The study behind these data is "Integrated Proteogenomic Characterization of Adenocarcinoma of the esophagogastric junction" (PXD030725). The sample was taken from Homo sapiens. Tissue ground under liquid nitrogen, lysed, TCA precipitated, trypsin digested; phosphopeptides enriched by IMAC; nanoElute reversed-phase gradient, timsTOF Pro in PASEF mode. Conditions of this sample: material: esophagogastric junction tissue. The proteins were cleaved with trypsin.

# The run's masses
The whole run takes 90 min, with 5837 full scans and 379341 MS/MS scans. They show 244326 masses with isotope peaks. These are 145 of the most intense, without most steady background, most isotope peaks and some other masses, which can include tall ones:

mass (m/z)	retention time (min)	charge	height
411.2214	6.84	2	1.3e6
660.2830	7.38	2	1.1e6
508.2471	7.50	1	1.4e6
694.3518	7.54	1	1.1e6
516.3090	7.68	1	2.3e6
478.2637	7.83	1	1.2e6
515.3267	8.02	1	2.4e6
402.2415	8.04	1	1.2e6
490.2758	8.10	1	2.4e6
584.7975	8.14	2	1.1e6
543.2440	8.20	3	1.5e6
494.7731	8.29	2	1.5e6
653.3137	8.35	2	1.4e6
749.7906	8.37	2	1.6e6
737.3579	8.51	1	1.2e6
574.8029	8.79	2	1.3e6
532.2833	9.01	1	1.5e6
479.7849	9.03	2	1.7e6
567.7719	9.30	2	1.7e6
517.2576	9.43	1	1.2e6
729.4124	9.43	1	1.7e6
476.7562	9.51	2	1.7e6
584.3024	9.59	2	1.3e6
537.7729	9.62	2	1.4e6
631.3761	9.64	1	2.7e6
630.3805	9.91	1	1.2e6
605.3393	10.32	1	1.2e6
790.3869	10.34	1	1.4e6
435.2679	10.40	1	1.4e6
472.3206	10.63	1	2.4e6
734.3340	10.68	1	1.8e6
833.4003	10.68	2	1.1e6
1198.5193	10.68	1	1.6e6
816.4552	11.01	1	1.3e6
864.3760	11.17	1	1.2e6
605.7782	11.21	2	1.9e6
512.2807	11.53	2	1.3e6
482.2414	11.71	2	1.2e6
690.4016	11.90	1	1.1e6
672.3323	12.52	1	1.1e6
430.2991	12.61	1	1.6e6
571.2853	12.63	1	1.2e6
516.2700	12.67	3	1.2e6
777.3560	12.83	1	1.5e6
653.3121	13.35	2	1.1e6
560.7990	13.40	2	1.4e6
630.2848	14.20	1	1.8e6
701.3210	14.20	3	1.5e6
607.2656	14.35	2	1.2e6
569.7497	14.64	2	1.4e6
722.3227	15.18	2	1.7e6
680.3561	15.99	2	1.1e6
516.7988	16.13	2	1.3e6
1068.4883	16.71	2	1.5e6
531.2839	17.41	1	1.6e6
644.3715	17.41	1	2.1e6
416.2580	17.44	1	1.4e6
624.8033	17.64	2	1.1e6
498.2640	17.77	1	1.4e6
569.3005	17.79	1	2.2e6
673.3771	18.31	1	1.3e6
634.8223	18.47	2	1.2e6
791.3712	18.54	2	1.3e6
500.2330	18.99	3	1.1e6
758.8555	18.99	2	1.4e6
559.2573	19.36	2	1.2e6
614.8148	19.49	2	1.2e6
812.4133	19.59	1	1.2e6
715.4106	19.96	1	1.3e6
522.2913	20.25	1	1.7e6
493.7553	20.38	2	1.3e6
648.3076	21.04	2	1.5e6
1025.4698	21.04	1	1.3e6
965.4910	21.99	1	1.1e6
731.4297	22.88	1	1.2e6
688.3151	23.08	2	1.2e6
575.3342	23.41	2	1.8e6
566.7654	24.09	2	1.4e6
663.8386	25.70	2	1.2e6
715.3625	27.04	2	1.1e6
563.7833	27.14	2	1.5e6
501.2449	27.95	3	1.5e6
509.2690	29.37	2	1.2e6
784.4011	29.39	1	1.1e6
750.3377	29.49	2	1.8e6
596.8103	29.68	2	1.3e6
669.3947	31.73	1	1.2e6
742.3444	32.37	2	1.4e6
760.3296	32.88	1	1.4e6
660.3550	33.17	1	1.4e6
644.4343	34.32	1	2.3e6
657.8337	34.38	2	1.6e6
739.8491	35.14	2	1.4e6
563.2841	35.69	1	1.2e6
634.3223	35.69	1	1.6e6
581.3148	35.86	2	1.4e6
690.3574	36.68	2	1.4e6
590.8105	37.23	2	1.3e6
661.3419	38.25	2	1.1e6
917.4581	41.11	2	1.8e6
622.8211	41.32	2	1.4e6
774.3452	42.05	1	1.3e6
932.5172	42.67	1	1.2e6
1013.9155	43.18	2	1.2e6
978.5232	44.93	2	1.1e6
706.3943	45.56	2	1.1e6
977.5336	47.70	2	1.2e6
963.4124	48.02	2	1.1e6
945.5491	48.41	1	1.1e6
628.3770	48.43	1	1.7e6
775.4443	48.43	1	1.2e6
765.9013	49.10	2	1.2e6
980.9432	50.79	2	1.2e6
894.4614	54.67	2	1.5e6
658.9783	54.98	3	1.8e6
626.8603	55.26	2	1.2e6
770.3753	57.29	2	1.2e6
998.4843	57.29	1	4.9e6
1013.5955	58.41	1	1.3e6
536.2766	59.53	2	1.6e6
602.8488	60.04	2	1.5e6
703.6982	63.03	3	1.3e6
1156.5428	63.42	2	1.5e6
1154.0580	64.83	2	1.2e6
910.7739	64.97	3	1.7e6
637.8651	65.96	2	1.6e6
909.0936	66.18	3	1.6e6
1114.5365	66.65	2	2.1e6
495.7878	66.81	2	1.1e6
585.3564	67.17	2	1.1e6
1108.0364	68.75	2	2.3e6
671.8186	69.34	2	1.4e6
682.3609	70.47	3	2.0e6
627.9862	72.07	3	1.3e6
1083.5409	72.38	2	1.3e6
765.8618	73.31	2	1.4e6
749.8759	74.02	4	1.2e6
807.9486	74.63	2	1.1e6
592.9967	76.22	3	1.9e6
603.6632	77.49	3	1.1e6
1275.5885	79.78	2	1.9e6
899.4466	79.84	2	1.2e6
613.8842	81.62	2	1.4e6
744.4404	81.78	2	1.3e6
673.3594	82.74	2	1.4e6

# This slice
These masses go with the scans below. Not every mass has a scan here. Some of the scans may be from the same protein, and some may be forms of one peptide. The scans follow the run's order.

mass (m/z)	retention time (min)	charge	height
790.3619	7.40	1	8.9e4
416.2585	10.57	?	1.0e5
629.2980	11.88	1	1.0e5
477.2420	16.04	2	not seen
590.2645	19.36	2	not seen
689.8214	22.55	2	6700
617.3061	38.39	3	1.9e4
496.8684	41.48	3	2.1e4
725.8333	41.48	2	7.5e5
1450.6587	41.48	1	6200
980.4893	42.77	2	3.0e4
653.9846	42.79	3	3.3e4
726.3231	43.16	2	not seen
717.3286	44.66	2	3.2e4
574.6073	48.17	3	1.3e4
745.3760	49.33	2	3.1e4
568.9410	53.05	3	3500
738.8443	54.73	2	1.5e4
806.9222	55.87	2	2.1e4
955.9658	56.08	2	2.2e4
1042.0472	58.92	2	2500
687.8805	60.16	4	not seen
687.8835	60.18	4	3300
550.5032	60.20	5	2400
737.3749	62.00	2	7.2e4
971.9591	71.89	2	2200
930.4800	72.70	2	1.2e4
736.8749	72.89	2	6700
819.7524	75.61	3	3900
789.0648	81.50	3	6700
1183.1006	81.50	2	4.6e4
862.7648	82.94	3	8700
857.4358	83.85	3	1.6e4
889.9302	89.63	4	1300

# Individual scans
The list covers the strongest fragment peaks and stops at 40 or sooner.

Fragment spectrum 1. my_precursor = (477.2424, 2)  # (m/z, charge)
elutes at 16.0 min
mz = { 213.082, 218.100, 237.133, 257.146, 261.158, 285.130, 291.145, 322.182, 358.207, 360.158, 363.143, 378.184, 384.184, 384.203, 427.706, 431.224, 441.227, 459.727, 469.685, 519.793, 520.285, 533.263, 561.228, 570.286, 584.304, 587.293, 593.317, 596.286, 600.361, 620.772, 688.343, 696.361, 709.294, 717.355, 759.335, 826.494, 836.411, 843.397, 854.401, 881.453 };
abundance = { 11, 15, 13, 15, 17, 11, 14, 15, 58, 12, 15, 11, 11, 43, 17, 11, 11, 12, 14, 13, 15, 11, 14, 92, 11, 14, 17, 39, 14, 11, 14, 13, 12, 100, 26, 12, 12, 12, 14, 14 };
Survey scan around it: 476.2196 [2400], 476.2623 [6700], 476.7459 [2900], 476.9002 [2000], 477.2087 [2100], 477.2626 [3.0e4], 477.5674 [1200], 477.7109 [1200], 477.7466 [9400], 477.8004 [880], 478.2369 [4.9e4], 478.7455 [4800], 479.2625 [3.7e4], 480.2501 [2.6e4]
Best hit: VHFPDPNK
Match confidence: 0.99
Peaks accounted for: 261.158 y2 +NK; 358.207 y3 +P; 570.286 y5 +PD; 717.355 y6 +F; 854.401 y7 +H; 427.706 y7^2+; 237.133 b2 +VH; 384.203 b3 +F; 596.286 b5 +PD; 836.411 y7-H2O

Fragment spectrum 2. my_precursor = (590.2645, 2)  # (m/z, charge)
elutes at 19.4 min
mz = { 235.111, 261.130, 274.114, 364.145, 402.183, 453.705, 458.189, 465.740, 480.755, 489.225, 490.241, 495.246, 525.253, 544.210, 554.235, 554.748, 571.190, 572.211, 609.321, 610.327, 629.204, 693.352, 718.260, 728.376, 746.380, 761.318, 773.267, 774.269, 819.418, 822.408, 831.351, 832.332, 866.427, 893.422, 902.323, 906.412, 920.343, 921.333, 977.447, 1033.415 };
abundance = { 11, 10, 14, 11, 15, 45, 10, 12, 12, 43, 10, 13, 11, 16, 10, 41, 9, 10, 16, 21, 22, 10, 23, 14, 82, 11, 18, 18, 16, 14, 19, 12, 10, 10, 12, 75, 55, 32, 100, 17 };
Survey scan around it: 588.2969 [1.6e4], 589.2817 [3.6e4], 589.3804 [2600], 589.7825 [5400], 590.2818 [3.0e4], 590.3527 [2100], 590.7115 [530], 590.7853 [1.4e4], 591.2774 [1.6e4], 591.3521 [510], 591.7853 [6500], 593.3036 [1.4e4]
Best hit: AMAC(cam)HDSFLK
Match confidence: 0.99
Peaks accounted for: 609.321 y5; 746.380 y6 +H; 906.412 y7 +C(cam); 453.705 y7^2+; 977.447 y8 +A; 489.225 y8^2+; 554.748 y9^2+ +M; 773.267 b7; 920.343 b8 +F; 1033.415 b9 +L; 728.376 y6-H2O; 902.323 b8-H2O

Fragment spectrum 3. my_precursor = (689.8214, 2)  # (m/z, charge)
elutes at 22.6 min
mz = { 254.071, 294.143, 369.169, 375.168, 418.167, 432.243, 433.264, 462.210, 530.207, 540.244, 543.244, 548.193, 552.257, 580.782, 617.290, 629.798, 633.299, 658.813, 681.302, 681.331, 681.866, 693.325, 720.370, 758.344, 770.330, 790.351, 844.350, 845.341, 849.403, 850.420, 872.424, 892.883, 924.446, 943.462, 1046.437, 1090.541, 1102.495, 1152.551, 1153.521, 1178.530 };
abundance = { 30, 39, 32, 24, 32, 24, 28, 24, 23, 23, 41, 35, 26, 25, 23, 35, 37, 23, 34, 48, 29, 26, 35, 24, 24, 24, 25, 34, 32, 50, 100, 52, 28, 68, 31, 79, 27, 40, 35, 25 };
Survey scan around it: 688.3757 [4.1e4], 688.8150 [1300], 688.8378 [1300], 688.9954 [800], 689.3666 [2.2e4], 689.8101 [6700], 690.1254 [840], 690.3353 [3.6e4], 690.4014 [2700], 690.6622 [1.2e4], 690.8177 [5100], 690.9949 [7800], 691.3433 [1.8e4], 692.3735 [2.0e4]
Best hit: NSSFASSHEVWK
Match confidence: 0.90
Peaks accounted for: 872.424 y7; 943.462 y8 +A; 1090.541 y9 +F; 1046.437 b10; 681.331 y5-NH3; 580.782 y10-NH3^2+; 418.167 b4-H2O; 681.302 precursor-NH3^2+; 552.257 internal HEVW

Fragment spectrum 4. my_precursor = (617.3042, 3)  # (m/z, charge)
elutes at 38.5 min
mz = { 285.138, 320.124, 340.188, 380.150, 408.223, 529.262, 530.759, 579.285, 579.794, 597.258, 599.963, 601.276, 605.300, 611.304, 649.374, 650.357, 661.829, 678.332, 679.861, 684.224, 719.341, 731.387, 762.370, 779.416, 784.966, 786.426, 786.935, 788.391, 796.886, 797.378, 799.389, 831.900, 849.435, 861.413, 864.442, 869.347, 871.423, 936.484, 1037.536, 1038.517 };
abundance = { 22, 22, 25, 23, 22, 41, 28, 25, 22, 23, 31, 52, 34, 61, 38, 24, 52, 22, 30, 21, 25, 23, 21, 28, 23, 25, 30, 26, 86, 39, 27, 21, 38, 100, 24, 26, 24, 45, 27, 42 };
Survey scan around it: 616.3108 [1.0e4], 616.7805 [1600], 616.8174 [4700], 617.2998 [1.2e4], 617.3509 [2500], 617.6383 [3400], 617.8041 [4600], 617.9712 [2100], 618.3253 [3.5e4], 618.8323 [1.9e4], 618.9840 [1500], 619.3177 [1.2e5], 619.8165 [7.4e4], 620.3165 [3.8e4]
Best hit: KEGVDFHTSAEFEVVR
Match confidence: 0.90
Peaks accounted for: 649.374 y5; 849.435 y7 +AE; 936.484 y8 +S; 1037.536 y9 +T; 796.886 y14^2+; 861.413 y15^2+ +E; 529.262 b5; 601.276 b11^2+; 579.285 y10-NH3^2+; 611.304 precursor-H2O^3+

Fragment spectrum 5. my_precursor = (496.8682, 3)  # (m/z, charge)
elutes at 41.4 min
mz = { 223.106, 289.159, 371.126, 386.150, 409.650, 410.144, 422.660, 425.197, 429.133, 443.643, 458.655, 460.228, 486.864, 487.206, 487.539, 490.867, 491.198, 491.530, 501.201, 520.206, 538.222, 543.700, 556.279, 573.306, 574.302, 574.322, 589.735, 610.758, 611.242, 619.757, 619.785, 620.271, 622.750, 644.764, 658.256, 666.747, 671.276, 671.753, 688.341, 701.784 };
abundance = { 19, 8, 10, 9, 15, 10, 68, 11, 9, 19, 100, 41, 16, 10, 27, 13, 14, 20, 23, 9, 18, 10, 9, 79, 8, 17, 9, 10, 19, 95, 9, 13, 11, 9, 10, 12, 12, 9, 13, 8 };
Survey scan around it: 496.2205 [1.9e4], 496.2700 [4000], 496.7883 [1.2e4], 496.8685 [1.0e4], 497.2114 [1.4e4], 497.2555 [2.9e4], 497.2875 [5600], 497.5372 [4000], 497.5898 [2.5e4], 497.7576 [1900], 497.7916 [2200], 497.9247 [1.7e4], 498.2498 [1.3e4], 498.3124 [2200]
Best hit: SYYSVYDLGNNR with a calcium ion in place of two protons (+37.947 Da) (unlocalised)
Match confidence: 0.90
Peaks accounted for: 289.159 y2 +NR; 460.228 y4 +GN; 573.306 y5 +L; 538.222 y9^2+; 619.757 y10^2+ +Y; 501.201 b4; 556.279 y5-NH3; 610.758 y10-H2O^2+; 611.242 y10-NH3^2+; 223.106 a2; 490.867 precursor-H2O^3+; 491.198 precursor-NH3^3+; 491.530 precursor-NH3^3+ M+1

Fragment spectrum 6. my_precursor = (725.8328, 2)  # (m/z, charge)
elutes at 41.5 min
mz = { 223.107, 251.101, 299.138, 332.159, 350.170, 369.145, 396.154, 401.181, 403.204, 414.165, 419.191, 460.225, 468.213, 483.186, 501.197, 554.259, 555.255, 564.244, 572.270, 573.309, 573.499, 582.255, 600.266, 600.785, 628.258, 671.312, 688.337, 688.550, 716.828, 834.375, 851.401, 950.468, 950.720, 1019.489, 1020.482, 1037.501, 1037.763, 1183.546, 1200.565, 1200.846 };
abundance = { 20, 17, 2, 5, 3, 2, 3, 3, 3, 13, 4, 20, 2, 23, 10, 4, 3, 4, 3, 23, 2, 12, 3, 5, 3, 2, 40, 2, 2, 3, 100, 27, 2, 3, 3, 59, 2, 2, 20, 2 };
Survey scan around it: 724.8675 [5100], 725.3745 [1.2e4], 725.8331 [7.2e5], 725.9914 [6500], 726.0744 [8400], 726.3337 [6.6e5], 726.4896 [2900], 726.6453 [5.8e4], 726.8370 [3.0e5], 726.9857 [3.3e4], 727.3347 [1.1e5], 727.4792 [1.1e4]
Against scan 5, this peptide measures about 37.93 Da lighter. Shared peaks include scan 5's b4, y4 and y5. Moved by the same mass, divided by the ion's charge: that scan's y10^2+ to 600.785.
Best hit: SYYSVYDLGNNR
Match confidence: 0.99
Peaks accounted for: 403.204 y3 +NNR; 460.225 y4 +G; 573.309 y5 +L; 688.337 y6 +D; 851.401 y7 +Y; 950.468 y8 +V; 1037.501 y9 +S; 1200.565 y10 +Y; 600.785 y10^2+; 251.101 b2 +SY; 414.165 b3 +Y; 501.197 b4 +S; 600.266 b5 +V; 671.312 y6-NH3; 834.375 y7-NH3; 1019.489 y9-H2O; 1020.482 y9-NH3; 1183.546 y10-NH3; 396.154 b3-H2O; 483.186 b4-H2O; 582.255 b5-H2O; 223.107 a2; 572.270 a5; 716.828 precursor-H2O^2+; 332.159 internal YSV-H2O; 350.170 internal YSV

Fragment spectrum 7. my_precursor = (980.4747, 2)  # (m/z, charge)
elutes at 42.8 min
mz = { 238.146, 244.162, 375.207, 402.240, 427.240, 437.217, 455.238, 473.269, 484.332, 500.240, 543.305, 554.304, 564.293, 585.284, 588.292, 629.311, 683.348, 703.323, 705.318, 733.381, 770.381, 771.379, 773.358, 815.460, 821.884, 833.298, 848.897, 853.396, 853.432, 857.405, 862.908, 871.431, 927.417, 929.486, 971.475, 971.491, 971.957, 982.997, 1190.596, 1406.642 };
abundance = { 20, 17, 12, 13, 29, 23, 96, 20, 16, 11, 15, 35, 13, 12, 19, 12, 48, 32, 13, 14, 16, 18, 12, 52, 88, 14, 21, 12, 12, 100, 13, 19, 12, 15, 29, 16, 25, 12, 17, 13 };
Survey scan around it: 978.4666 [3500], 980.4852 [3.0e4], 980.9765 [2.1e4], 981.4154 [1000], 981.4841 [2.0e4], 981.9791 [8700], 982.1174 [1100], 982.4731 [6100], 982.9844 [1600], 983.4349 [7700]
Best hit: FVAHVESTC(cam)LLDDAGTPK
Match confidence: 0.99
Peaks accounted for: 244.162 y2 +PK; 402.240 y4 +GT; 473.269 y5 +A; 588.292 y6 +D; 703.323 y7 +D; 929.486 y9 +LL; 1406.642 y13; 821.884 y15^2+ +HV; 857.405 y16^2+ +A; 455.238 b4; 554.304 b5 +V; 683.348 b6 +E; 770.381 b7 +S; 871.431 b8 +T; 629.311 b11^2+ +C(cam)LL; 848.897 y16-NH3^2+; 427.240 a4; 971.475 precursor-H2O^2+; 971.957 precursor-NH3^2+

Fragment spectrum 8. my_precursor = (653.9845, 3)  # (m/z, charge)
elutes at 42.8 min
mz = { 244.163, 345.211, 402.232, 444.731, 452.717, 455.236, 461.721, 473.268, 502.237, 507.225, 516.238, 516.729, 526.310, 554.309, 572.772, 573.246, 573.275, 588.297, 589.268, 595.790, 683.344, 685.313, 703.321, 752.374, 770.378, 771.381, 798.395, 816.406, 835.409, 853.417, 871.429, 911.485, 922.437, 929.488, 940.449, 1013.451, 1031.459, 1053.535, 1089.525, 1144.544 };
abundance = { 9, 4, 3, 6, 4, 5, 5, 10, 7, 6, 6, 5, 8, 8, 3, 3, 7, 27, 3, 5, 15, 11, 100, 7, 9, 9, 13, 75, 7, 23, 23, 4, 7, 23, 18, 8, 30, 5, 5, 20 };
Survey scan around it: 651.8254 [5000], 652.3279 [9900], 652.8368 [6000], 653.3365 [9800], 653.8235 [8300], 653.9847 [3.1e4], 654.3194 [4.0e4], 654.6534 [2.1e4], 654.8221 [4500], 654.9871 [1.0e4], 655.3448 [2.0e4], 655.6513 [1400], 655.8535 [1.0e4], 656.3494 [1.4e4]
The same neutral mass as scan 7, in a different charge state and at about the same time. Recurring here: that scan's b7, b8, y2, y4, y5, y6, y7 and y9.
Best hit: FVAHVESTC(cam)LLDDAGTPK
Match confidence: 0.99
Peaks accounted for: 244.163 y2 +PK; 345.211 y3 +T; 402.232 y4 +G; 473.268 y5 +A; 588.297 y6 +D; 703.321 y7 +D; 816.406 y8 +L; 929.488 y9 +L; 1089.525 y10 +C(cam); 595.790 y11^2+ +T; 455.236 b4; 554.309 b5 +V; 683.344 b6 +E; 770.378 b7 +S; 871.429 b8 +T; 1031.459 b9 +C(cam); 516.238 b9^2+; 1144.544 b10 +L; 572.772 b10^2+; 685.313 y7-H2O; 798.395 y8-H2O; 911.485 y9-H2O; 752.374 b7-H2O; 853.417 b8-H2O; 1013.451 b9-H2O; 507.225 b9-H2O^2+; 526.310 a5

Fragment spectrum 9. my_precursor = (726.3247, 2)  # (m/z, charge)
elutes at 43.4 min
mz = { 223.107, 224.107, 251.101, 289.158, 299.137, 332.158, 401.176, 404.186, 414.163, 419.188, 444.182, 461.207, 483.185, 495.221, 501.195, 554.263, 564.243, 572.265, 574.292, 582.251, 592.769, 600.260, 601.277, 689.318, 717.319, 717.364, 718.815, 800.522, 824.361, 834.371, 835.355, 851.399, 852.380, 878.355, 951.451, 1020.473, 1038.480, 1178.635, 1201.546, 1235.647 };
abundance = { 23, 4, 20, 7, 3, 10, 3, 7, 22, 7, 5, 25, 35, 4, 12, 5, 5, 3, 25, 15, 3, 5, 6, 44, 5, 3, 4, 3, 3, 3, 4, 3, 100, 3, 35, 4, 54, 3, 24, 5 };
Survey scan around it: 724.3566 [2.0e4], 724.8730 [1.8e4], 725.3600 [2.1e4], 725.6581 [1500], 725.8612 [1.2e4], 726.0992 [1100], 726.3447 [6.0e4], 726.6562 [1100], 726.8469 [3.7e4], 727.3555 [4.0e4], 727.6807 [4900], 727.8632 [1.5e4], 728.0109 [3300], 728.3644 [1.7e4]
Relative to scan 6, the neutral mass is about 0.98 Da heavier. The peaks in common include that scan's b2, b3, b4 and b5. Shifted by that mass: scan 6's y3 to 404.186, y4 to 461.207, y5 to 574.292, y6 to 689.318, y7 to 852.380.
Best hit: SYYSVYDLGNN(deam)R
Match confidence: 0.85
Next best: SYYSVYDLGN(deam)NR (0.15)
The site of the modification is ambiguous.
Peaks accounted for (best match): 404.186 y3 +NN(deam)R; 461.207 y4 +G; 574.292 y5 +L; 689.318 y6 +D; 852.380 y7 +Y; 951.451 y8 +V; 1038.480 y9 +S; 1201.546 y10 +Y; 601.277 y10^2+; 251.101 b2 +SY; 414.163 b3 +Y; 501.195 b4 +S; 600.260 b5 +V; 878.355 b7 +YD; 444.182 y4-NH3; 834.371 y7-H2O; 835.355 y7-NH3; 1020.473 y9-H2O; 592.769 y10-NH3^2+; 483.185 b4-H2O; 582.251 b5-H2O; 223.107 a2; 572.265 a5; 717.319 precursor-H2O^2+

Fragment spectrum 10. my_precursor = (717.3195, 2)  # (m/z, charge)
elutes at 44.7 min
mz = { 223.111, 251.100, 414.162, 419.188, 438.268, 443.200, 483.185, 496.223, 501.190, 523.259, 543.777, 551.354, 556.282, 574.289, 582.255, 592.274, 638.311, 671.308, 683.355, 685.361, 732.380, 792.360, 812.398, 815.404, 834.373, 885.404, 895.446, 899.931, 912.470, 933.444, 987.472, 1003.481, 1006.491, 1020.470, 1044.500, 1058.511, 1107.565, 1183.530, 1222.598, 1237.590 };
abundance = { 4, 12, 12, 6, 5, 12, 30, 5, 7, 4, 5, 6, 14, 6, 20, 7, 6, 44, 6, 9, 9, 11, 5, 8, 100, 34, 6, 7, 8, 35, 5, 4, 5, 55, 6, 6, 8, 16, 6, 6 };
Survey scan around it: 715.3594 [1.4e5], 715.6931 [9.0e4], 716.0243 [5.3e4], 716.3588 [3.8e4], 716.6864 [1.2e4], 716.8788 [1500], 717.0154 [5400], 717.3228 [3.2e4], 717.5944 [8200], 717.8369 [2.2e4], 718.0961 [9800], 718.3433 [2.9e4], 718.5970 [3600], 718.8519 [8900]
Best hit: SYYSVYDLGN(-nh3)NR
Match confidence: 0.35
Next best: SYYSVYDLGNN(-nh3)R (0.35)
The site of the modification is ambiguous.
Peaks accounted for (best match): 443.200 y4; 556.282 y5 +L; 671.308 y6 +D; 834.373 y7 +Y; 933.444 y8 +V; 1020.470 y9 +S; 1183.530 y10 +Y; 592.274 y10^2+; 251.100 b2 +SY; 414.162 b3 +Y; 501.190 b4 +S; 483.185 b4-H2O; 582.255 b5-H2O; 223.111 a2

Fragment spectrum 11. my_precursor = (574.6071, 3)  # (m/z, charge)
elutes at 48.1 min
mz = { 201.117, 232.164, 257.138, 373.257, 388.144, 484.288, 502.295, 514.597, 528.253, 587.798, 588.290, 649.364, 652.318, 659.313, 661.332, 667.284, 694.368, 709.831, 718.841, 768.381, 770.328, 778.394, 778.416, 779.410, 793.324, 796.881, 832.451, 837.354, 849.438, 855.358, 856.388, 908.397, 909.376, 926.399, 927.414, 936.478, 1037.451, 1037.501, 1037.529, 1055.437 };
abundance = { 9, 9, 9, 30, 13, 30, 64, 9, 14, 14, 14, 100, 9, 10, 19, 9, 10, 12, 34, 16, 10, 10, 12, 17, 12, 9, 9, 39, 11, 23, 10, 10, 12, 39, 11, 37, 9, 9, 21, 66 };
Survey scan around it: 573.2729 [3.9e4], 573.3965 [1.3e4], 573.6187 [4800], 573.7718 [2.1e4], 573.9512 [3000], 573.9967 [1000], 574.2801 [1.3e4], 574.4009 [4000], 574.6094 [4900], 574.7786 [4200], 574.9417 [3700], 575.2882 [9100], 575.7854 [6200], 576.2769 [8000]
Relative to scan 4, the neutral mass is about 128.09 Da lighter. The peaks in common include scan 4's y5, y7, y8, y9 and y14^2+.
Best hit: EGVDFHTSAEFEVVR
Match confidence: 0.99
Peaks accounted for: 373.257 y3 +VVR; 502.295 y4 +E; 649.364 y5 +F; 778.416 y6 +E; 849.438 y7 +A; 936.478 y8 +S; 1037.529 y9 +T; 587.798 y10^2+ +H; 661.332 y11^2+ +F; 718.841 y12^2+ +D; 768.381 y13^2+ +V; 796.881 y14^2+ +G; 484.288 y4-H2O; 652.318 y11-H2O^2+; 709.831 y12-H2O^2+; 667.284 b6-H2O; 855.358 b8-H2O; 926.399 b9-H2O; 1055.437 b10-H2O

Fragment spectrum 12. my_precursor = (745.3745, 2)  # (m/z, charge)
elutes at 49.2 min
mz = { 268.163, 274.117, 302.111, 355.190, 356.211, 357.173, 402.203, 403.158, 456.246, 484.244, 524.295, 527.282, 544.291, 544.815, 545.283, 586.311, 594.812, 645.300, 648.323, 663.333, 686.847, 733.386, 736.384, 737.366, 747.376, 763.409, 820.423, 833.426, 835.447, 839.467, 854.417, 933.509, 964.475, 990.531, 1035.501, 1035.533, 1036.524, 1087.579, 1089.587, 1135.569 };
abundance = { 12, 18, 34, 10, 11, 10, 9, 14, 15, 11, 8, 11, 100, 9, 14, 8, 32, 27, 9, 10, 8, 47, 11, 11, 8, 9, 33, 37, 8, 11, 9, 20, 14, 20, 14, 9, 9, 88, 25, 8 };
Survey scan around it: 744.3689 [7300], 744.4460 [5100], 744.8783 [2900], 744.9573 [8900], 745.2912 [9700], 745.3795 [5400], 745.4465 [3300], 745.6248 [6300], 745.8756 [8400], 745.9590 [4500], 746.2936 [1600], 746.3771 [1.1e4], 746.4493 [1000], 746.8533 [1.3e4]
Best hit: DWTPGLSPM(ox)QTLK
Match confidence: 0.99
Peaks accounted for: 733.386 y6; 820.423 y7 +S; 933.509 y8 +L; 990.531 y9 +G; 1087.579 y10 +P; 544.291 y10^2+; 594.812 y11^2+ +T; 302.111 b2 +DW; 403.158 b3 +T; 854.417 b8; 402.203 y7-NH3^2+; 586.311 y11-NH3^2+; 274.117 a2; 268.163 internal PGL
Apparently also in the isolation window: ADIGVAMGIAGSDVSK, charge 2, m/z 745.88; its peaks: 357.173 b4; 456.246 b5; 527.282 b6; 964.475 y10

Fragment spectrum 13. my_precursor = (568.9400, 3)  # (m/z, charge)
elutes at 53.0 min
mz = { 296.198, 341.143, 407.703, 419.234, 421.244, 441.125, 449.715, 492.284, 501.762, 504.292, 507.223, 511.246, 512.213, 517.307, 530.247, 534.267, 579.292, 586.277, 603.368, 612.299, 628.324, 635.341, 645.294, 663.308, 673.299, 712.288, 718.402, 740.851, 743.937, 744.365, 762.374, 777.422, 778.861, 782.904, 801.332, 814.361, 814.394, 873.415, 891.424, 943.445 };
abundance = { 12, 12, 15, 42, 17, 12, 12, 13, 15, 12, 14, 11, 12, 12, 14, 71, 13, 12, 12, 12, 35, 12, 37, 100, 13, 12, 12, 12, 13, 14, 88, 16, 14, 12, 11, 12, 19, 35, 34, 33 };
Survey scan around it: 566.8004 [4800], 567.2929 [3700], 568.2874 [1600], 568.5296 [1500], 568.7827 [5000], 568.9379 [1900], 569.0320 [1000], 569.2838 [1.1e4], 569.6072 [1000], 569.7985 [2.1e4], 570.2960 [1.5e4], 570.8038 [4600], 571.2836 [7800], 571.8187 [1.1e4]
Best hit: LKEEQWEVEDLMR
Match confidence: 0.90
Peaks accounted for: 419.234 y3 +LMR; 534.267 y4 +D; 663.308 y5 +E; 762.374 y6 +V; 891.424 y7 +E; 628.324 b5; 814.394 b6 +W; 407.703 b6^2+; 943.445 b7 +E; 586.277 b9^2+ +VE; 645.294 y5-H2O; 744.365 y6-H2O; 873.415 y7-H2O; 530.247 y8-H2O^2+

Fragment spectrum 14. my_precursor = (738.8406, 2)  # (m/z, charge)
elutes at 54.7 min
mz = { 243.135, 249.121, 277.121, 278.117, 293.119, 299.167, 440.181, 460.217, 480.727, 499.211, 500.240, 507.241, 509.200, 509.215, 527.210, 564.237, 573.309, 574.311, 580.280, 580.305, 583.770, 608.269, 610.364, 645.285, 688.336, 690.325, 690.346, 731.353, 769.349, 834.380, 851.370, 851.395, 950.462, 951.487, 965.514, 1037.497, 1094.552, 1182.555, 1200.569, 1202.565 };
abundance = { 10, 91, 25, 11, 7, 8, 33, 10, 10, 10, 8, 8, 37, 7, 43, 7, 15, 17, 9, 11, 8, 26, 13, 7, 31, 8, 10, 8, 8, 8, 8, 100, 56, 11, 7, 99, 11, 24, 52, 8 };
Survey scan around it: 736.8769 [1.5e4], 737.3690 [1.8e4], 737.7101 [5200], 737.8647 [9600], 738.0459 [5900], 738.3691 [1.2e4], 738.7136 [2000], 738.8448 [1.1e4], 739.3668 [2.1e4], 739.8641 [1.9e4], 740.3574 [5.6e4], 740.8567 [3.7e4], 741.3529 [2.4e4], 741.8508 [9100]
Against scan 6, this peptide measures about 26.02 Da heavier. Shared peaks include that scan's y4, y5, y6, y7, y8, y9 and y10. Moved by the same mass: that scan's b2 to 277.121, b3 to 440.181, b4 to 527.210.
Best hit: (+26)-SYYSVYDLGNNR
Match confidence: 0.85
Peaks accounted for: 460.217 y4; 573.309 y5 +L; 688.336 y6 +D; 851.395 y7 +Y; 950.462 y8 +V; 1037.497 y9 +S; 1200.569 y10 +Y; 277.121 b2 +(+26)-SY; 440.181 b3 +Y; 527.210 b4 +S; 834.380 y7-NH3; 1182.555 y10-H2O; 509.200 b4-H2O; 608.269 b5-H2O; 249.121 a2

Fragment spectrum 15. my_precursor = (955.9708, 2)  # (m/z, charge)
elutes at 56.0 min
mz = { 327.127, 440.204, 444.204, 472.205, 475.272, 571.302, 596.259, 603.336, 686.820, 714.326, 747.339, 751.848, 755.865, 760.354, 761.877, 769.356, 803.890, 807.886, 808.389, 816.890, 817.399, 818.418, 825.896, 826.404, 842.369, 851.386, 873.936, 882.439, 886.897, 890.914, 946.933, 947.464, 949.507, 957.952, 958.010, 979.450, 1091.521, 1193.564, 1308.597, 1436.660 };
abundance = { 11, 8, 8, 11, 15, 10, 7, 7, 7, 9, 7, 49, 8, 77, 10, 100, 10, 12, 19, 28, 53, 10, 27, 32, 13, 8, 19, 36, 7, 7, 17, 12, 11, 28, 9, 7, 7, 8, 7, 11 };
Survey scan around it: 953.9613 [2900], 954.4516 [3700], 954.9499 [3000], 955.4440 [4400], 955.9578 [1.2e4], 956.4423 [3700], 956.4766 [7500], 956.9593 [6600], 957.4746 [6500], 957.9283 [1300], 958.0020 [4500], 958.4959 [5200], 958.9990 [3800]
Best hit: EENVEIHQTLDQTLLE
Match confidence: 0.99
Peaks accounted for: 475.272 y4; 603.336 y5 +Q; 472.205 b4; 714.326 b6 +EI; 851.386 b7 +H; 979.450 b8 +Q; 1193.564 b10 +TL; 1308.597 b11 +D; 1436.660 b12 +Q; 769.356 b13^2+ +T; 825.896 b14^2+ +L; 882.439 b15^2+ +L; 818.418 y14-NH3^2+; 760.354 b13-H2O^2+; 816.890 b14-H2O^2+; 873.936 b15-NH3^2+; 444.204 a4; 947.464 precursor-NH3^2+; 826.404 b14^2+ M+1

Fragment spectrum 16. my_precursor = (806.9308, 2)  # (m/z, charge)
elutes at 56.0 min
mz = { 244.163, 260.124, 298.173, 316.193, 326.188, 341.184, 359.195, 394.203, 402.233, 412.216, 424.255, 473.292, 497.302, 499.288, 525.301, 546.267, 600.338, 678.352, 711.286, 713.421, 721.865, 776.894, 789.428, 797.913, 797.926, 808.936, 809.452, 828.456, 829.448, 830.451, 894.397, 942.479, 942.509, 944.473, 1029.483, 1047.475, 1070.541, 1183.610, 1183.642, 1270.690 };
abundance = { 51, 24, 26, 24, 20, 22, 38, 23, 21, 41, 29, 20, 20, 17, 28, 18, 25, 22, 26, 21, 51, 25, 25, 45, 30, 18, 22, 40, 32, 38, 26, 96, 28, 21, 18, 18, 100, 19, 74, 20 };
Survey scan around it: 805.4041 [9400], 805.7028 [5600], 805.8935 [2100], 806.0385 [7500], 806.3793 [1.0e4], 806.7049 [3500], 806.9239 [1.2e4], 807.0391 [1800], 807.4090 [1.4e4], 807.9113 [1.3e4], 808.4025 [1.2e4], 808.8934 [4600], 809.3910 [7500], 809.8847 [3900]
Best hit: GLATSLQNDLQEVPK
Match confidence: 0.99
Peaks accounted for: 244.163 y2 +PK; 600.338 y5 +QEV; 713.421 y6 +L; 828.456 y7 +D; 942.479 y8 +N; 1070.541 y9 +Q; 1183.642 y10 +L; 721.865 y13^2+ +ATS; 412.216 b5-H2O; 525.301 b6-H2O; 797.926 precursor-H2O^2+; 260.124 internal ATS

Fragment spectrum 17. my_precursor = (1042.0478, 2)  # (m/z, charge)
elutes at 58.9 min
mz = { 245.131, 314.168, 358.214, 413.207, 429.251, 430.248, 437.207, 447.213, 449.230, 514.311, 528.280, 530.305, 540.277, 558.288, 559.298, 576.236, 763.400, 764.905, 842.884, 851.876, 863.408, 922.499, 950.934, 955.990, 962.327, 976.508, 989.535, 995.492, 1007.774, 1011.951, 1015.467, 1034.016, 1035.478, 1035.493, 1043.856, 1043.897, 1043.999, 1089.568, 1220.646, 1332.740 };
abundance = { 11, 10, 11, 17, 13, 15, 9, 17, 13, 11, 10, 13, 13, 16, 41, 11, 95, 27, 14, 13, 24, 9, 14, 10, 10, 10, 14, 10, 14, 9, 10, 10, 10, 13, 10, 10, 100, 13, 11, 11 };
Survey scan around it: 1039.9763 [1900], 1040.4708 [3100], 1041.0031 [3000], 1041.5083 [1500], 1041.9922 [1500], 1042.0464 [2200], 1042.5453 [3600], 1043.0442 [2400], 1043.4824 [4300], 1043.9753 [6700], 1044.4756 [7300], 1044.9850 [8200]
Best hit: LMLAEPPQNLIAQSQSGTGK
Match confidence: 0.90
Peaks accounted for: 449.230 y5; 863.408 y9; 976.508 y10 +I; 763.400 y15^2+; 245.131 b2 +LM; 358.214 b3 +L; 429.251 b4 +A; 558.288 b5 +E; 1220.646 b11; 540.277 b5-H2O; 1089.568 b10-H2O; 314.168 internal LAE

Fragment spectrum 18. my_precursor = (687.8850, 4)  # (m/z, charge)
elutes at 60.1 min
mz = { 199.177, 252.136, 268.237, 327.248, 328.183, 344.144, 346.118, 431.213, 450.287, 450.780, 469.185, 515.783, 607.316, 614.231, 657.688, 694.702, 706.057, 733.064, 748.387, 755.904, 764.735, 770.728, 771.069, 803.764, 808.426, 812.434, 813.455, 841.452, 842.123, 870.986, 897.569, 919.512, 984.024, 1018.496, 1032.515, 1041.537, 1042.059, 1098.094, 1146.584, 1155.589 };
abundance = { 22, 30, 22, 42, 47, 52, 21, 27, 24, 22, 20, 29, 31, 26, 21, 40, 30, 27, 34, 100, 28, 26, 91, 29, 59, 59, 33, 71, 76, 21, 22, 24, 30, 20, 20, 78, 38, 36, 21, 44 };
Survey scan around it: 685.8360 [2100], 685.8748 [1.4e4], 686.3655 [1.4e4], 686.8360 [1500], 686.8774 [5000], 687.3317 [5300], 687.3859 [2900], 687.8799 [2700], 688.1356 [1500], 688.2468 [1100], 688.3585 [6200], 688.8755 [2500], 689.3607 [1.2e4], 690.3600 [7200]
Best hit: ILVLDLDETLIHSHHDGVLRPTVR
Match confidence: 0.90
Peaks accounted for: 897.569 y8; 755.904 y13^2+; 812.434 y14^2+ +I; 919.512 y16^2+ +TL; 984.024 y17^2+ +E; 1041.537 y18^2+ +D; 694.702 y18^3+; 1098.094 y19^2+ +L; 1155.589 y20^2+ +D; 770.728 y20^3+; 808.426 y21^3+ +L; 841.452 y22^3+ +V; 1146.584 y20-H2O^2+; 199.177 a2; 328.183 internal VLD; 344.144 internal DLD

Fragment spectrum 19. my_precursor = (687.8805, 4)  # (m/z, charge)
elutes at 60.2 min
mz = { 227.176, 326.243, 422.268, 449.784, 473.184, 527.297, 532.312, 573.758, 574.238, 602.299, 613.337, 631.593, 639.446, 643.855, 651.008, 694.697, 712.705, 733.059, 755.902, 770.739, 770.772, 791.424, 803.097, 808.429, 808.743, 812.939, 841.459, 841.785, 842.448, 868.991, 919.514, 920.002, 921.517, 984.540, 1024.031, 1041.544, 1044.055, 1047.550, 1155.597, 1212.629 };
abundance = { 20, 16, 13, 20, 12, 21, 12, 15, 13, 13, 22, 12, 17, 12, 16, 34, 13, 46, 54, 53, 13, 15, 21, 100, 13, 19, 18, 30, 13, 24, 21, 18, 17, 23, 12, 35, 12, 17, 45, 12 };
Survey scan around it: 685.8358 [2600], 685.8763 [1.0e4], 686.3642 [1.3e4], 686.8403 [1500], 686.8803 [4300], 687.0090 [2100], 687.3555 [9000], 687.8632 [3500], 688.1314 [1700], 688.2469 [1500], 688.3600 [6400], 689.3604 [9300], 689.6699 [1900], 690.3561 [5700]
The same precursor as scan 18 and at about the same time. The peaks in common include that scan's y13^2+, y16^2+, y18^2+, y18^3+, y20^2+, y20^3+, y21^3+ and y22^3+.
Best hit: ILVLDLDETLIHSHHDGVLRPTVR
Match confidence: 0.90
Peaks accounted for: 643.855 y11^2+; 755.902 y13^2+ +HS; 868.991 y15^2+ +LI; 919.514 y16^2+ +T; 613.337 y16^3+; 1041.544 y18^2+ +DE; 694.697 y18^3+; 1155.597 y20^2+ +DL; 770.739 y20^3+; 808.429 y21^3+ +L; 841.459 y22^3+ +V; 227.176 b2 +IL; 326.243 b3 +V; 791.424 b14-H2O^2+; 473.184 internal DLDE

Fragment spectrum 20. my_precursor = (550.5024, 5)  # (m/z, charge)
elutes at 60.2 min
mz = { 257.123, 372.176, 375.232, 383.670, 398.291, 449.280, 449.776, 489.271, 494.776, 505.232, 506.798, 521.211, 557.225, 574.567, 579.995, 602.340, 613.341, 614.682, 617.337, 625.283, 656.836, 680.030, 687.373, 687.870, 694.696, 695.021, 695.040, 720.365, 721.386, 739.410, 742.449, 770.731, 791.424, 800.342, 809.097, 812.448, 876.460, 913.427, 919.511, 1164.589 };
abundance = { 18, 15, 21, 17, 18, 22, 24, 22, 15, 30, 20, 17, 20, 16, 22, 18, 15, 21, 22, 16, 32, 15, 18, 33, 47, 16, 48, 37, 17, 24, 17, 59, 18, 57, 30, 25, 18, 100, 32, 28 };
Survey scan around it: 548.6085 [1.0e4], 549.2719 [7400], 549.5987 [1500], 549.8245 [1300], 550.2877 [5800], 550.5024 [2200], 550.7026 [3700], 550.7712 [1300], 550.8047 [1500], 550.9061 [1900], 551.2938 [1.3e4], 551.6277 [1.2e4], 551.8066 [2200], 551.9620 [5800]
The same neutral mass as scan 19, at another charge and at about the same time. Recurring here: scan 19's y16^2+, y16^3+, y18^3+ and y20^3+.
Best hit: ILVLDLDETLIHSHHDGVLRPTVR
Match confidence: 0.75
Peaks accounted for: 375.232 y3 +TVR; 449.280 y8^2+; 506.798 y9^2+ +D; 687.373 y12^2+ +SHH; 812.448 y14^2+ +IH; 919.511 y16^2+ +TL; 613.341 y16^3+; 694.696 y18^3+ +DE; 770.731 y20^3+ +DL; 791.424 b14-H2O^2+

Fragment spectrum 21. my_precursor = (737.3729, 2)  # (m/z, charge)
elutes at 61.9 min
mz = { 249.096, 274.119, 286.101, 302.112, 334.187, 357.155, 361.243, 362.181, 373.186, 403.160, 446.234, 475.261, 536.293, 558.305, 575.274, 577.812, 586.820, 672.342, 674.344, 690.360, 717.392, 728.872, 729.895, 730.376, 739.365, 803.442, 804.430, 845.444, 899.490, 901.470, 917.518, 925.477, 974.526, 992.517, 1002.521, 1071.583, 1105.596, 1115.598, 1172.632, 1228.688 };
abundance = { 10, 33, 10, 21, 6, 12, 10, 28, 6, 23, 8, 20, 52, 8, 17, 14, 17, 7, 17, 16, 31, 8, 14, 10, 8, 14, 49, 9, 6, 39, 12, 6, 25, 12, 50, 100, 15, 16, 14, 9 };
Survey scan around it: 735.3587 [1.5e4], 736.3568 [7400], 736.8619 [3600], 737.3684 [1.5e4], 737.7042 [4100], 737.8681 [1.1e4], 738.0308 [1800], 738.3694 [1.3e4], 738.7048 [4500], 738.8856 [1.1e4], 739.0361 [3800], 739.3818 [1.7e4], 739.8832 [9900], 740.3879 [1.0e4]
Relative to scan 12, the neutral mass is about 16.00 Da lighter. Recurring here: that scan's b2 and b3. Moved by the same mass: scan 12's y6 to 717.392, y7 to 804.430, y8 to 917.518, y9 to 974.526, y10 to 1071.583.
Best hit: DWTPGLSPMQTLK
Match confidence: 0.99
Peaks accounted for: 361.243 y3 +TLK; 717.392 y6 +PMQ; 804.430 y7 +S; 917.518 y8 +L; 974.526 y9 +G; 1071.583 y10 +P; 536.293 y10^2+; 1172.632 y11 +T; 586.820 y11^2+; 302.112 b2 +DW; 403.160 b3 +T; 899.490 y8-H2O; 577.812 y11-H2O^2+; 274.119 a2

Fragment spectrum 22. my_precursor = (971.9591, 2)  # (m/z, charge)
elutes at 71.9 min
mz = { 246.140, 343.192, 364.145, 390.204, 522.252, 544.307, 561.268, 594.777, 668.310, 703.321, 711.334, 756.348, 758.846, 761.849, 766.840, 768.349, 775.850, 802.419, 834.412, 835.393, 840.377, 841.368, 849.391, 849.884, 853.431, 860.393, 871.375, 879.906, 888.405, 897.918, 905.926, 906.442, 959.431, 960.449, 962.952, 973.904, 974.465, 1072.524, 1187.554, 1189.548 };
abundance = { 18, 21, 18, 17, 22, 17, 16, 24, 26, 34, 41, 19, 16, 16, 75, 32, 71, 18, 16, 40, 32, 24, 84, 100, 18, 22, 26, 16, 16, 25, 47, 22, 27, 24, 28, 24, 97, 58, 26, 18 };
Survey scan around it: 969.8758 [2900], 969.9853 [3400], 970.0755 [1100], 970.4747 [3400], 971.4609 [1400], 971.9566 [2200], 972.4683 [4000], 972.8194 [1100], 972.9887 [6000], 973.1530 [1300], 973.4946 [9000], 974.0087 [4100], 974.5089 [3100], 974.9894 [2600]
Best hit: KLDTNSDGQLDFSEFLN
Match confidence: 0.85
Peaks accounted for: 522.252 y4; 756.348 y6 +FS; 871.375 y7 +D; 959.431 b9; 1072.524 b10 +L; 1187.554 b11 +D; 711.334 b13^2+ +FS; 775.850 b14^2+ +E; 849.391 b15^2+ +F; 905.926 b16^2+ +L; 766.840 b14-H2O^2+; 840.377 b15-H2O^2+; 962.952 precursor-H2O^2+; 390.204 internal EFL

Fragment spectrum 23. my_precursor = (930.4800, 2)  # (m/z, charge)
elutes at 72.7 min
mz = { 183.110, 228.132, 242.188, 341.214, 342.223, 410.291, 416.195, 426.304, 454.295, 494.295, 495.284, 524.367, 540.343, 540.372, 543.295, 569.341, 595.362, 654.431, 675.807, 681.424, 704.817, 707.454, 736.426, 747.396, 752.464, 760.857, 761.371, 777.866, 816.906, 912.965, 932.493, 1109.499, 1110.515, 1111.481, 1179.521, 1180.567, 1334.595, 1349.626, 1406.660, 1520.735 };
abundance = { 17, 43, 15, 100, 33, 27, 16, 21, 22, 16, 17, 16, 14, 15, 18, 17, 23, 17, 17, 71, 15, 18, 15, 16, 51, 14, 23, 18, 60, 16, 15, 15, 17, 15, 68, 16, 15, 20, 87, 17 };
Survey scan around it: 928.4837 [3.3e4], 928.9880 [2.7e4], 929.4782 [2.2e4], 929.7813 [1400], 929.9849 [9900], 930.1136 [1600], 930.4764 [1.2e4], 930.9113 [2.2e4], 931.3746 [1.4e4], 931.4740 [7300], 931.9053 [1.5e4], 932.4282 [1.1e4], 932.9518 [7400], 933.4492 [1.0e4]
Best hit: LNLIGGLAMAC(cam)HDSFLK
Match confidence: 0.90
Peaks accounted for: 494.295 y4; 1179.521 y10; 1349.626 y12 +GL; 1406.660 y13 +G; 816.906 y15^2+ +LI; 228.132 b2 +LN; 341.214 b3 +L; 454.295 b4 +I; 681.424 b7 +GGL; 752.464 b8 +A; 426.304 a4

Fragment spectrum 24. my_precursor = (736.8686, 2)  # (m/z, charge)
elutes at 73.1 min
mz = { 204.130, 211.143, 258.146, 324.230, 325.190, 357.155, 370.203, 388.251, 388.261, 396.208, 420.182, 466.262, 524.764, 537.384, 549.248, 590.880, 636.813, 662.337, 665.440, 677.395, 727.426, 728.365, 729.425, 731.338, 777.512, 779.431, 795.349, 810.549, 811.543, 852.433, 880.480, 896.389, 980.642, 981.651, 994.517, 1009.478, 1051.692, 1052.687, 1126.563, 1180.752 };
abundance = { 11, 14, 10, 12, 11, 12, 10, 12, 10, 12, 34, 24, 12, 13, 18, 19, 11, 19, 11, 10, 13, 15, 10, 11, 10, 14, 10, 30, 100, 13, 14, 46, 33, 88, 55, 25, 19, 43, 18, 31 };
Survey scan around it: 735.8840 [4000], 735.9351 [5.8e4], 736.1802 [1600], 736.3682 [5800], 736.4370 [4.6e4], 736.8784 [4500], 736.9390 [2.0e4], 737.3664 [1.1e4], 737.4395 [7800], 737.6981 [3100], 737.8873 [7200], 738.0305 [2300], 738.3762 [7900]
Best hit: LSFMNTELAAFTK
Match confidence: 0.85
Peaks accounted for: 466.262 y4; 779.431 y7 +ELA; 880.480 y8 +T; 994.517 y9 +N; 636.813 y11^2+ +FM; 728.365 precursor-NH3^2+

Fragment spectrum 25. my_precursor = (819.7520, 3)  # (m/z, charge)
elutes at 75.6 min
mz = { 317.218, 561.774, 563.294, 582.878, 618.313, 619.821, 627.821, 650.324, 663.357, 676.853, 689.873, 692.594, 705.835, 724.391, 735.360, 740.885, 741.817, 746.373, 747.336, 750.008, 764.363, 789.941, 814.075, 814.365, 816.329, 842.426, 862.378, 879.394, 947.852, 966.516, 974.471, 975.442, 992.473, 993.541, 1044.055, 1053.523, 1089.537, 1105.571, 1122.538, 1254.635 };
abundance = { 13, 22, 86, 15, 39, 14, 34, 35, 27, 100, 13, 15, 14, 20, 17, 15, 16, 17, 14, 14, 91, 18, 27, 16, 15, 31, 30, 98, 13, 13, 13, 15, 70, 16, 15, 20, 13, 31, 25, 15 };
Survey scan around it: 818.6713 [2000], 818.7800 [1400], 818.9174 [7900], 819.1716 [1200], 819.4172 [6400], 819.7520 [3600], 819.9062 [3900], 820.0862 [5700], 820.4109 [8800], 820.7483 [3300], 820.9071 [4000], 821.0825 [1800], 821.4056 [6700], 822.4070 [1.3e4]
Best hit: DLSVVHSDLSSIVILDNSPGAYR
Match confidence: 0.90
Peaks accounted for: 563.294 y5; 650.324 y6 +S; 764.363 y7 +N; 879.394 y8 +D; 992.473 y9 +L; 1105.571 y10 +I; 1053.523 b10; 676.853 b13^2+ +SIV; 789.941 b15^2+ +IL; 747.336 y7-NH3; 862.378 y8-NH3; 974.471 y9-H2O; 975.442 y9-NH3; 1122.538 b11-H2O; 561.774 b11-H2O^2+; 618.313 b12-H2O^2+; 724.391 b14-H2O^2+; 814.075 precursor-NH3^3+

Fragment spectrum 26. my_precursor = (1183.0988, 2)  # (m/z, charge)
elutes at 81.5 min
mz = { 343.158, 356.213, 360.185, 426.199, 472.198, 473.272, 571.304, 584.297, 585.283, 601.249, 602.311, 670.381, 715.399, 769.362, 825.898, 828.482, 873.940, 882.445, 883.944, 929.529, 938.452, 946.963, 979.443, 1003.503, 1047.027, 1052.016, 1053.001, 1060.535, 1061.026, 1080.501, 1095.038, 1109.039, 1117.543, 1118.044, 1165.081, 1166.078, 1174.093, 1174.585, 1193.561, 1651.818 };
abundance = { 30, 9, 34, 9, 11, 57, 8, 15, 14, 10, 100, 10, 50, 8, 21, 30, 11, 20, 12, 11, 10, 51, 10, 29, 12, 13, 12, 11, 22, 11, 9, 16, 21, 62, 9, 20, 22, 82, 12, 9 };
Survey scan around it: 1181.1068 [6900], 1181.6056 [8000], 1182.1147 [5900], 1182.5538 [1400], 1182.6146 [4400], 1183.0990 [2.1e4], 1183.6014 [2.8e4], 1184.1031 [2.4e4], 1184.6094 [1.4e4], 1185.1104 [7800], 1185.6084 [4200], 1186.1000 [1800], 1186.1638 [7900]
Against scan 15, this peptide measures about 454.26 Da heavier. Recurring here: that scan's b4, b8, b10, b13^2+, b14^2+ and b15^2+. Moved by the same mass: that scan's y4 to 929.529 (y8 here).
Best hit: EENVEIHQTLDQTLLELNNL
Match confidence: 0.99
Peaks accounted for: 360.185 y3 +NNL; 473.272 y4 +L; 602.311 y5 +E; 715.399 y6 +L; 828.482 y7 +L; 929.529 y8 +T; 472.198 b4; 601.249 b5 +E; 979.443 b8 +IHQ; 1080.501 b9 +T; 1193.561 b10 +L; 769.362 b13^2+ +DQT; 825.898 b14^2+ +L; 882.445 b15^2+ +L; 946.963 b16^2+ +E; 1003.503 b17^2+ +L; 1060.535 b18^2+ +N; 1117.543 b19^2+ +N; 343.158 y3-NH3; 584.297 y5-H2O; 585.283 y5-NH3; 873.940 b15-NH3^2+; 938.452 b16-NH3^2+; 1052.016 b18-NH3^2+; 1109.039 b19-NH3^2+; 1174.093 precursor-H2O^2+; 1174.585 precursor-NH3^2+

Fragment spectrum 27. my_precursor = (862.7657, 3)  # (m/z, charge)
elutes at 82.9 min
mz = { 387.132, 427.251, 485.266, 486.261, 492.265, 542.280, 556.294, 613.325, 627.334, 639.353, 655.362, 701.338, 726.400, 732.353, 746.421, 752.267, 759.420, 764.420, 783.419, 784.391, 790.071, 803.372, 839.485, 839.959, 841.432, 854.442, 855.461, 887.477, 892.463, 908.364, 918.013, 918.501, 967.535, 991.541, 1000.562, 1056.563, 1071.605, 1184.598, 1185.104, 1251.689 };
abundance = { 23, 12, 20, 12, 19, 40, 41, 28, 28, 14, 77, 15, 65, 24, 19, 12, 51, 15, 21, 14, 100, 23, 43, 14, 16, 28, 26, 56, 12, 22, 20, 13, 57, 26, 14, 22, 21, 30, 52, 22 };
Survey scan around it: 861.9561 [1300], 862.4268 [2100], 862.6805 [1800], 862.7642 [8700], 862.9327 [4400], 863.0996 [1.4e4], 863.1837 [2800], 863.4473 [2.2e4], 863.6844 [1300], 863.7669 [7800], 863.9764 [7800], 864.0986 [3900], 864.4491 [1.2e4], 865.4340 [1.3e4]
Best hit: M(ox)APC(cam)EFGVLNSLANVLSQHLNQK
Match confidence: 0.90
Peaks accounted for: 639.353 y5; 854.442 y7 +SQ; 967.535 y8 +L; 1251.689 y11 +ANV; 726.400 y13^2+ +SL; 783.419 y14^2+ +N; 839.959 y15^2+ +L; 918.013 y17^2+ +GV; 991.541 y18^2+ +F; 1184.598 y21^2+ +PC(cam)E; 790.071 y21^3+; 752.267 b6; 908.364 b8 +GV; 485.266 y4-NH3; 841.432 precursor-CH4SO^3+; 387.132 internal PC(cam)E; 1185.104 y21^2+ M+1
Apparently also in the isolation window: IEIEAVAIQGPLTTASL, charge 2, m/z 863.48; its peaks: 492.265 y5; 556.294 b5; 655.362 b6; 759.420 y8; 839.485 b8; 887.477 y9; 1000.562 y10; 1071.605 y11

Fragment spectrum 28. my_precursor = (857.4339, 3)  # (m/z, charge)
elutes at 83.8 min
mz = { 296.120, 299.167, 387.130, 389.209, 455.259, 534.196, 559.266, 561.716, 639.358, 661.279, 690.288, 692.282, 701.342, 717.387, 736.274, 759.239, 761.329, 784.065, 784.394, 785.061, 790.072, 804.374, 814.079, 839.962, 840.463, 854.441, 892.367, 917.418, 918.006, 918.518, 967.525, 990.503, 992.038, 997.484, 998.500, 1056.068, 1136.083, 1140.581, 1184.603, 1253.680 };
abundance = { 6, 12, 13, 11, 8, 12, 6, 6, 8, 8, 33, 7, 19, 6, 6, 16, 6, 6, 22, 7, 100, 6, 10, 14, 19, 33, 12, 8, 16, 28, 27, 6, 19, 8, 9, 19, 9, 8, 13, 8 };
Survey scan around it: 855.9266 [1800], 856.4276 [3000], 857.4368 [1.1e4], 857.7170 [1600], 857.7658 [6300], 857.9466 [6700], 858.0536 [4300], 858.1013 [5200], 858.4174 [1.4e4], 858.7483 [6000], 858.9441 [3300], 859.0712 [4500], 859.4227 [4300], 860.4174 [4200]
Against scan 27, this peptide measures about 16.00 Da lighter. Shared peaks include scan 27's y5, y7, y8, y15^2+, y17^2+, y21^2+ and y21^3+. Moved by the same mass: that scan's b6 to 736.274, b8 to 892.367.
Best hit: MAPC(cam)EFGVLNSLANVLSQHLNQK
Match confidence: 0.90
Peaks accounted for: 389.209 y3 +NQK; 639.358 y5 +HL; 854.441 y7 +SQ; 967.525 y8 +L; 839.962 y15^2+; 918.006 y17^2+ +GV; 1056.068 y19^2+ +EF; 1136.083 y20^2+ +C(cam); 1184.603 y21^2+ +P; 790.072 y21^3+; 736.274 b6; 892.367 b8 +GV; 717.387 y13-H2O^2+; 387.130 internal PC(cam)E; 534.196 internal PC(cam)EF; 690.288 internal PC(cam)EFGV; 840.463 y15^2+ M+1

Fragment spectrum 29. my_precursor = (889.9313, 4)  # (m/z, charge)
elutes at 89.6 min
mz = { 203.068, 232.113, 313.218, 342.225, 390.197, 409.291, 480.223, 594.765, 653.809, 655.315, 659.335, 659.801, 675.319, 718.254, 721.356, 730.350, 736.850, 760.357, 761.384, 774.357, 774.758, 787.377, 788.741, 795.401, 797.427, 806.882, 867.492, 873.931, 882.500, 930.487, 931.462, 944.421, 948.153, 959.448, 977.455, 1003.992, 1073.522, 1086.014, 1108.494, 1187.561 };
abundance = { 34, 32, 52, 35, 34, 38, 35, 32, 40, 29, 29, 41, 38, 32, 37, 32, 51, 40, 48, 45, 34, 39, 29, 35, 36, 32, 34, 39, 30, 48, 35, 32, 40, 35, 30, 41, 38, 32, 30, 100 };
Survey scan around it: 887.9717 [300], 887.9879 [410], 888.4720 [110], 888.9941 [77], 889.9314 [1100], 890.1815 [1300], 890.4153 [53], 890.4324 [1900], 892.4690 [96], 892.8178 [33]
Best hit: KLDTNSDGQLDFSEFLNLIGGLAMAC(cam)HDSFLK
Match confidence: 0.90
Peaks accounted for: 977.455 y8; 1108.494 y9 +M; 675.319 y12^2+ +GLA; 873.931 y16^2+; 930.487 y17^2+ +L; 659.335 b6; 774.357 b7 +D; 959.448 b9 +GQ; 480.223 b9^2+; 1187.561 b11 +LD

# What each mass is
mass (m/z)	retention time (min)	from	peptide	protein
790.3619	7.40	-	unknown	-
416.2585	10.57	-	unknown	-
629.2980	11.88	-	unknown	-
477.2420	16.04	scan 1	VHFPDPNK	UBE2F
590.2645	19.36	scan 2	AMAC(cam)HDSFLK	S100A11
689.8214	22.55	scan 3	NSSFASSHEVWK	POLR3F
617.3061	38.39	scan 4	KEGVDFHTSAEFEVVR	ACTR1B
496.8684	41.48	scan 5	SYYSVYDLGNNR with a calcium ion in place of two protons (+37.947 Da); the site is not settled	PGC
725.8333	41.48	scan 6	SYYSVYDLGNNR	PGC
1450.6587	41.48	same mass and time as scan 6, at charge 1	SYYSVYDLGNNR	PGC
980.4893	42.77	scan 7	FVAHVESTC(cam)LLDDAGTPK	HLA-DMB
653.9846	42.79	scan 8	FVAHVESTC(cam)LLDDAGTPK	HLA-DMB
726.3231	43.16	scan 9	SYYSVYDLGNN(deam)R (site uncertain)	PGC
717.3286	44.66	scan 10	SYYSVYDLGN(-nh3)NR (only a guess)	PGC, if the peptide is right
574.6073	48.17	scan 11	EGVDFHTSAEFEVVR	ACTR1B
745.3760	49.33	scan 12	DWTPGLSPM(ox)QTLK	HLA-DMB
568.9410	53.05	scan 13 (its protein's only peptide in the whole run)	LKEEQWEVEDLMR	EDEM2 (rests on one peptide)
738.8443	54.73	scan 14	(+26)-SYYSVYDLGNNR	PGC
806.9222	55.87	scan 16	GLATSLQNDLQEVPK	SPART
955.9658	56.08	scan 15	EENVEIHQTLDQTLLE	TPM2 (or a close relative)
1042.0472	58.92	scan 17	LMLAEPPQNLIAQSQSGTGK	DDX19B
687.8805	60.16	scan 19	ILVLDLDETLIHSHHDGVLRPTVR	CTDNEP1
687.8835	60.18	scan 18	ILVLDLDETLIHSHHDGVLRPTVR	CTDNEP1
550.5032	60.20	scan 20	ILVLDLDETLIHSHHDGVLRPTVR (uncertain)	CTDNEP1, if the peptide is right
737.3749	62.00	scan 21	DWTPGLSPMQTLK	HLA-DMB
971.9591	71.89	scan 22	KLDTNSDGQLDFSEFLN	S100A11
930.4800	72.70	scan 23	LNLIGGLAMAC(cam)HDSFLK	S100A11
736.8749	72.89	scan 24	LSFMNTELAAFTK	S100A11
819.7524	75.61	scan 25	DLSVVHSDLSSIVILDNSPGAYR	CTDNEP1
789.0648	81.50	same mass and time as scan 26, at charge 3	EENVEIHQTLDQTLLELNNL	TPM2 (or a close relative)
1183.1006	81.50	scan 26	EENVEIHQTLDQTLLELNNL	TPM2 (or a close relative)
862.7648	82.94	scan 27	M(ox)APC(cam)EFGVLNSLANVLSQHLNQK	HLA-DMB
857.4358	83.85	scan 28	MAPC(cam)EFGVLNSLANVLSQHLNQK	HLA-DMB
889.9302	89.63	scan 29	KLDTNSDGQLDFSEFLNLIGGLAMAC(cam)HDSFLK	S100A11

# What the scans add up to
- Scans 2, 22, 23, 24 and 29: 5 peptides of Protein S100-A11 (S100A11, P31949). These scans cover residues 40-52 and 66-97 of its 105 residues.
- Scans 4 and 11: 2 peptides of Beta-centractin (ACTR1B, P42025). These scans cover residues 200-215 of its 376 residues.
- Scans 7, 8, 12, 21, 27 and 28: 3 peptides of HLA class II histocompatibility antigen, DM beta chain (HLA-DMB, P28068). These scans cover residues 21-38, 61-83 and 206-218 of its 263 residues.
- Scans 15 and 26: 2 peptides of Isoform 2 of Tropomyosin beta chain (TPM2, P07951-2). These scans cover residues 265-284 of its 284 residues. Each could also come from a close relative.
- Scans 18, 19 and 25: 2 peptides of CTD nuclear envelope phosphatase 1 (CTDNEP1, O95476). These scans cover residues 63-86 and 171-193 of its 244 residues. Scan 20 may belong here too.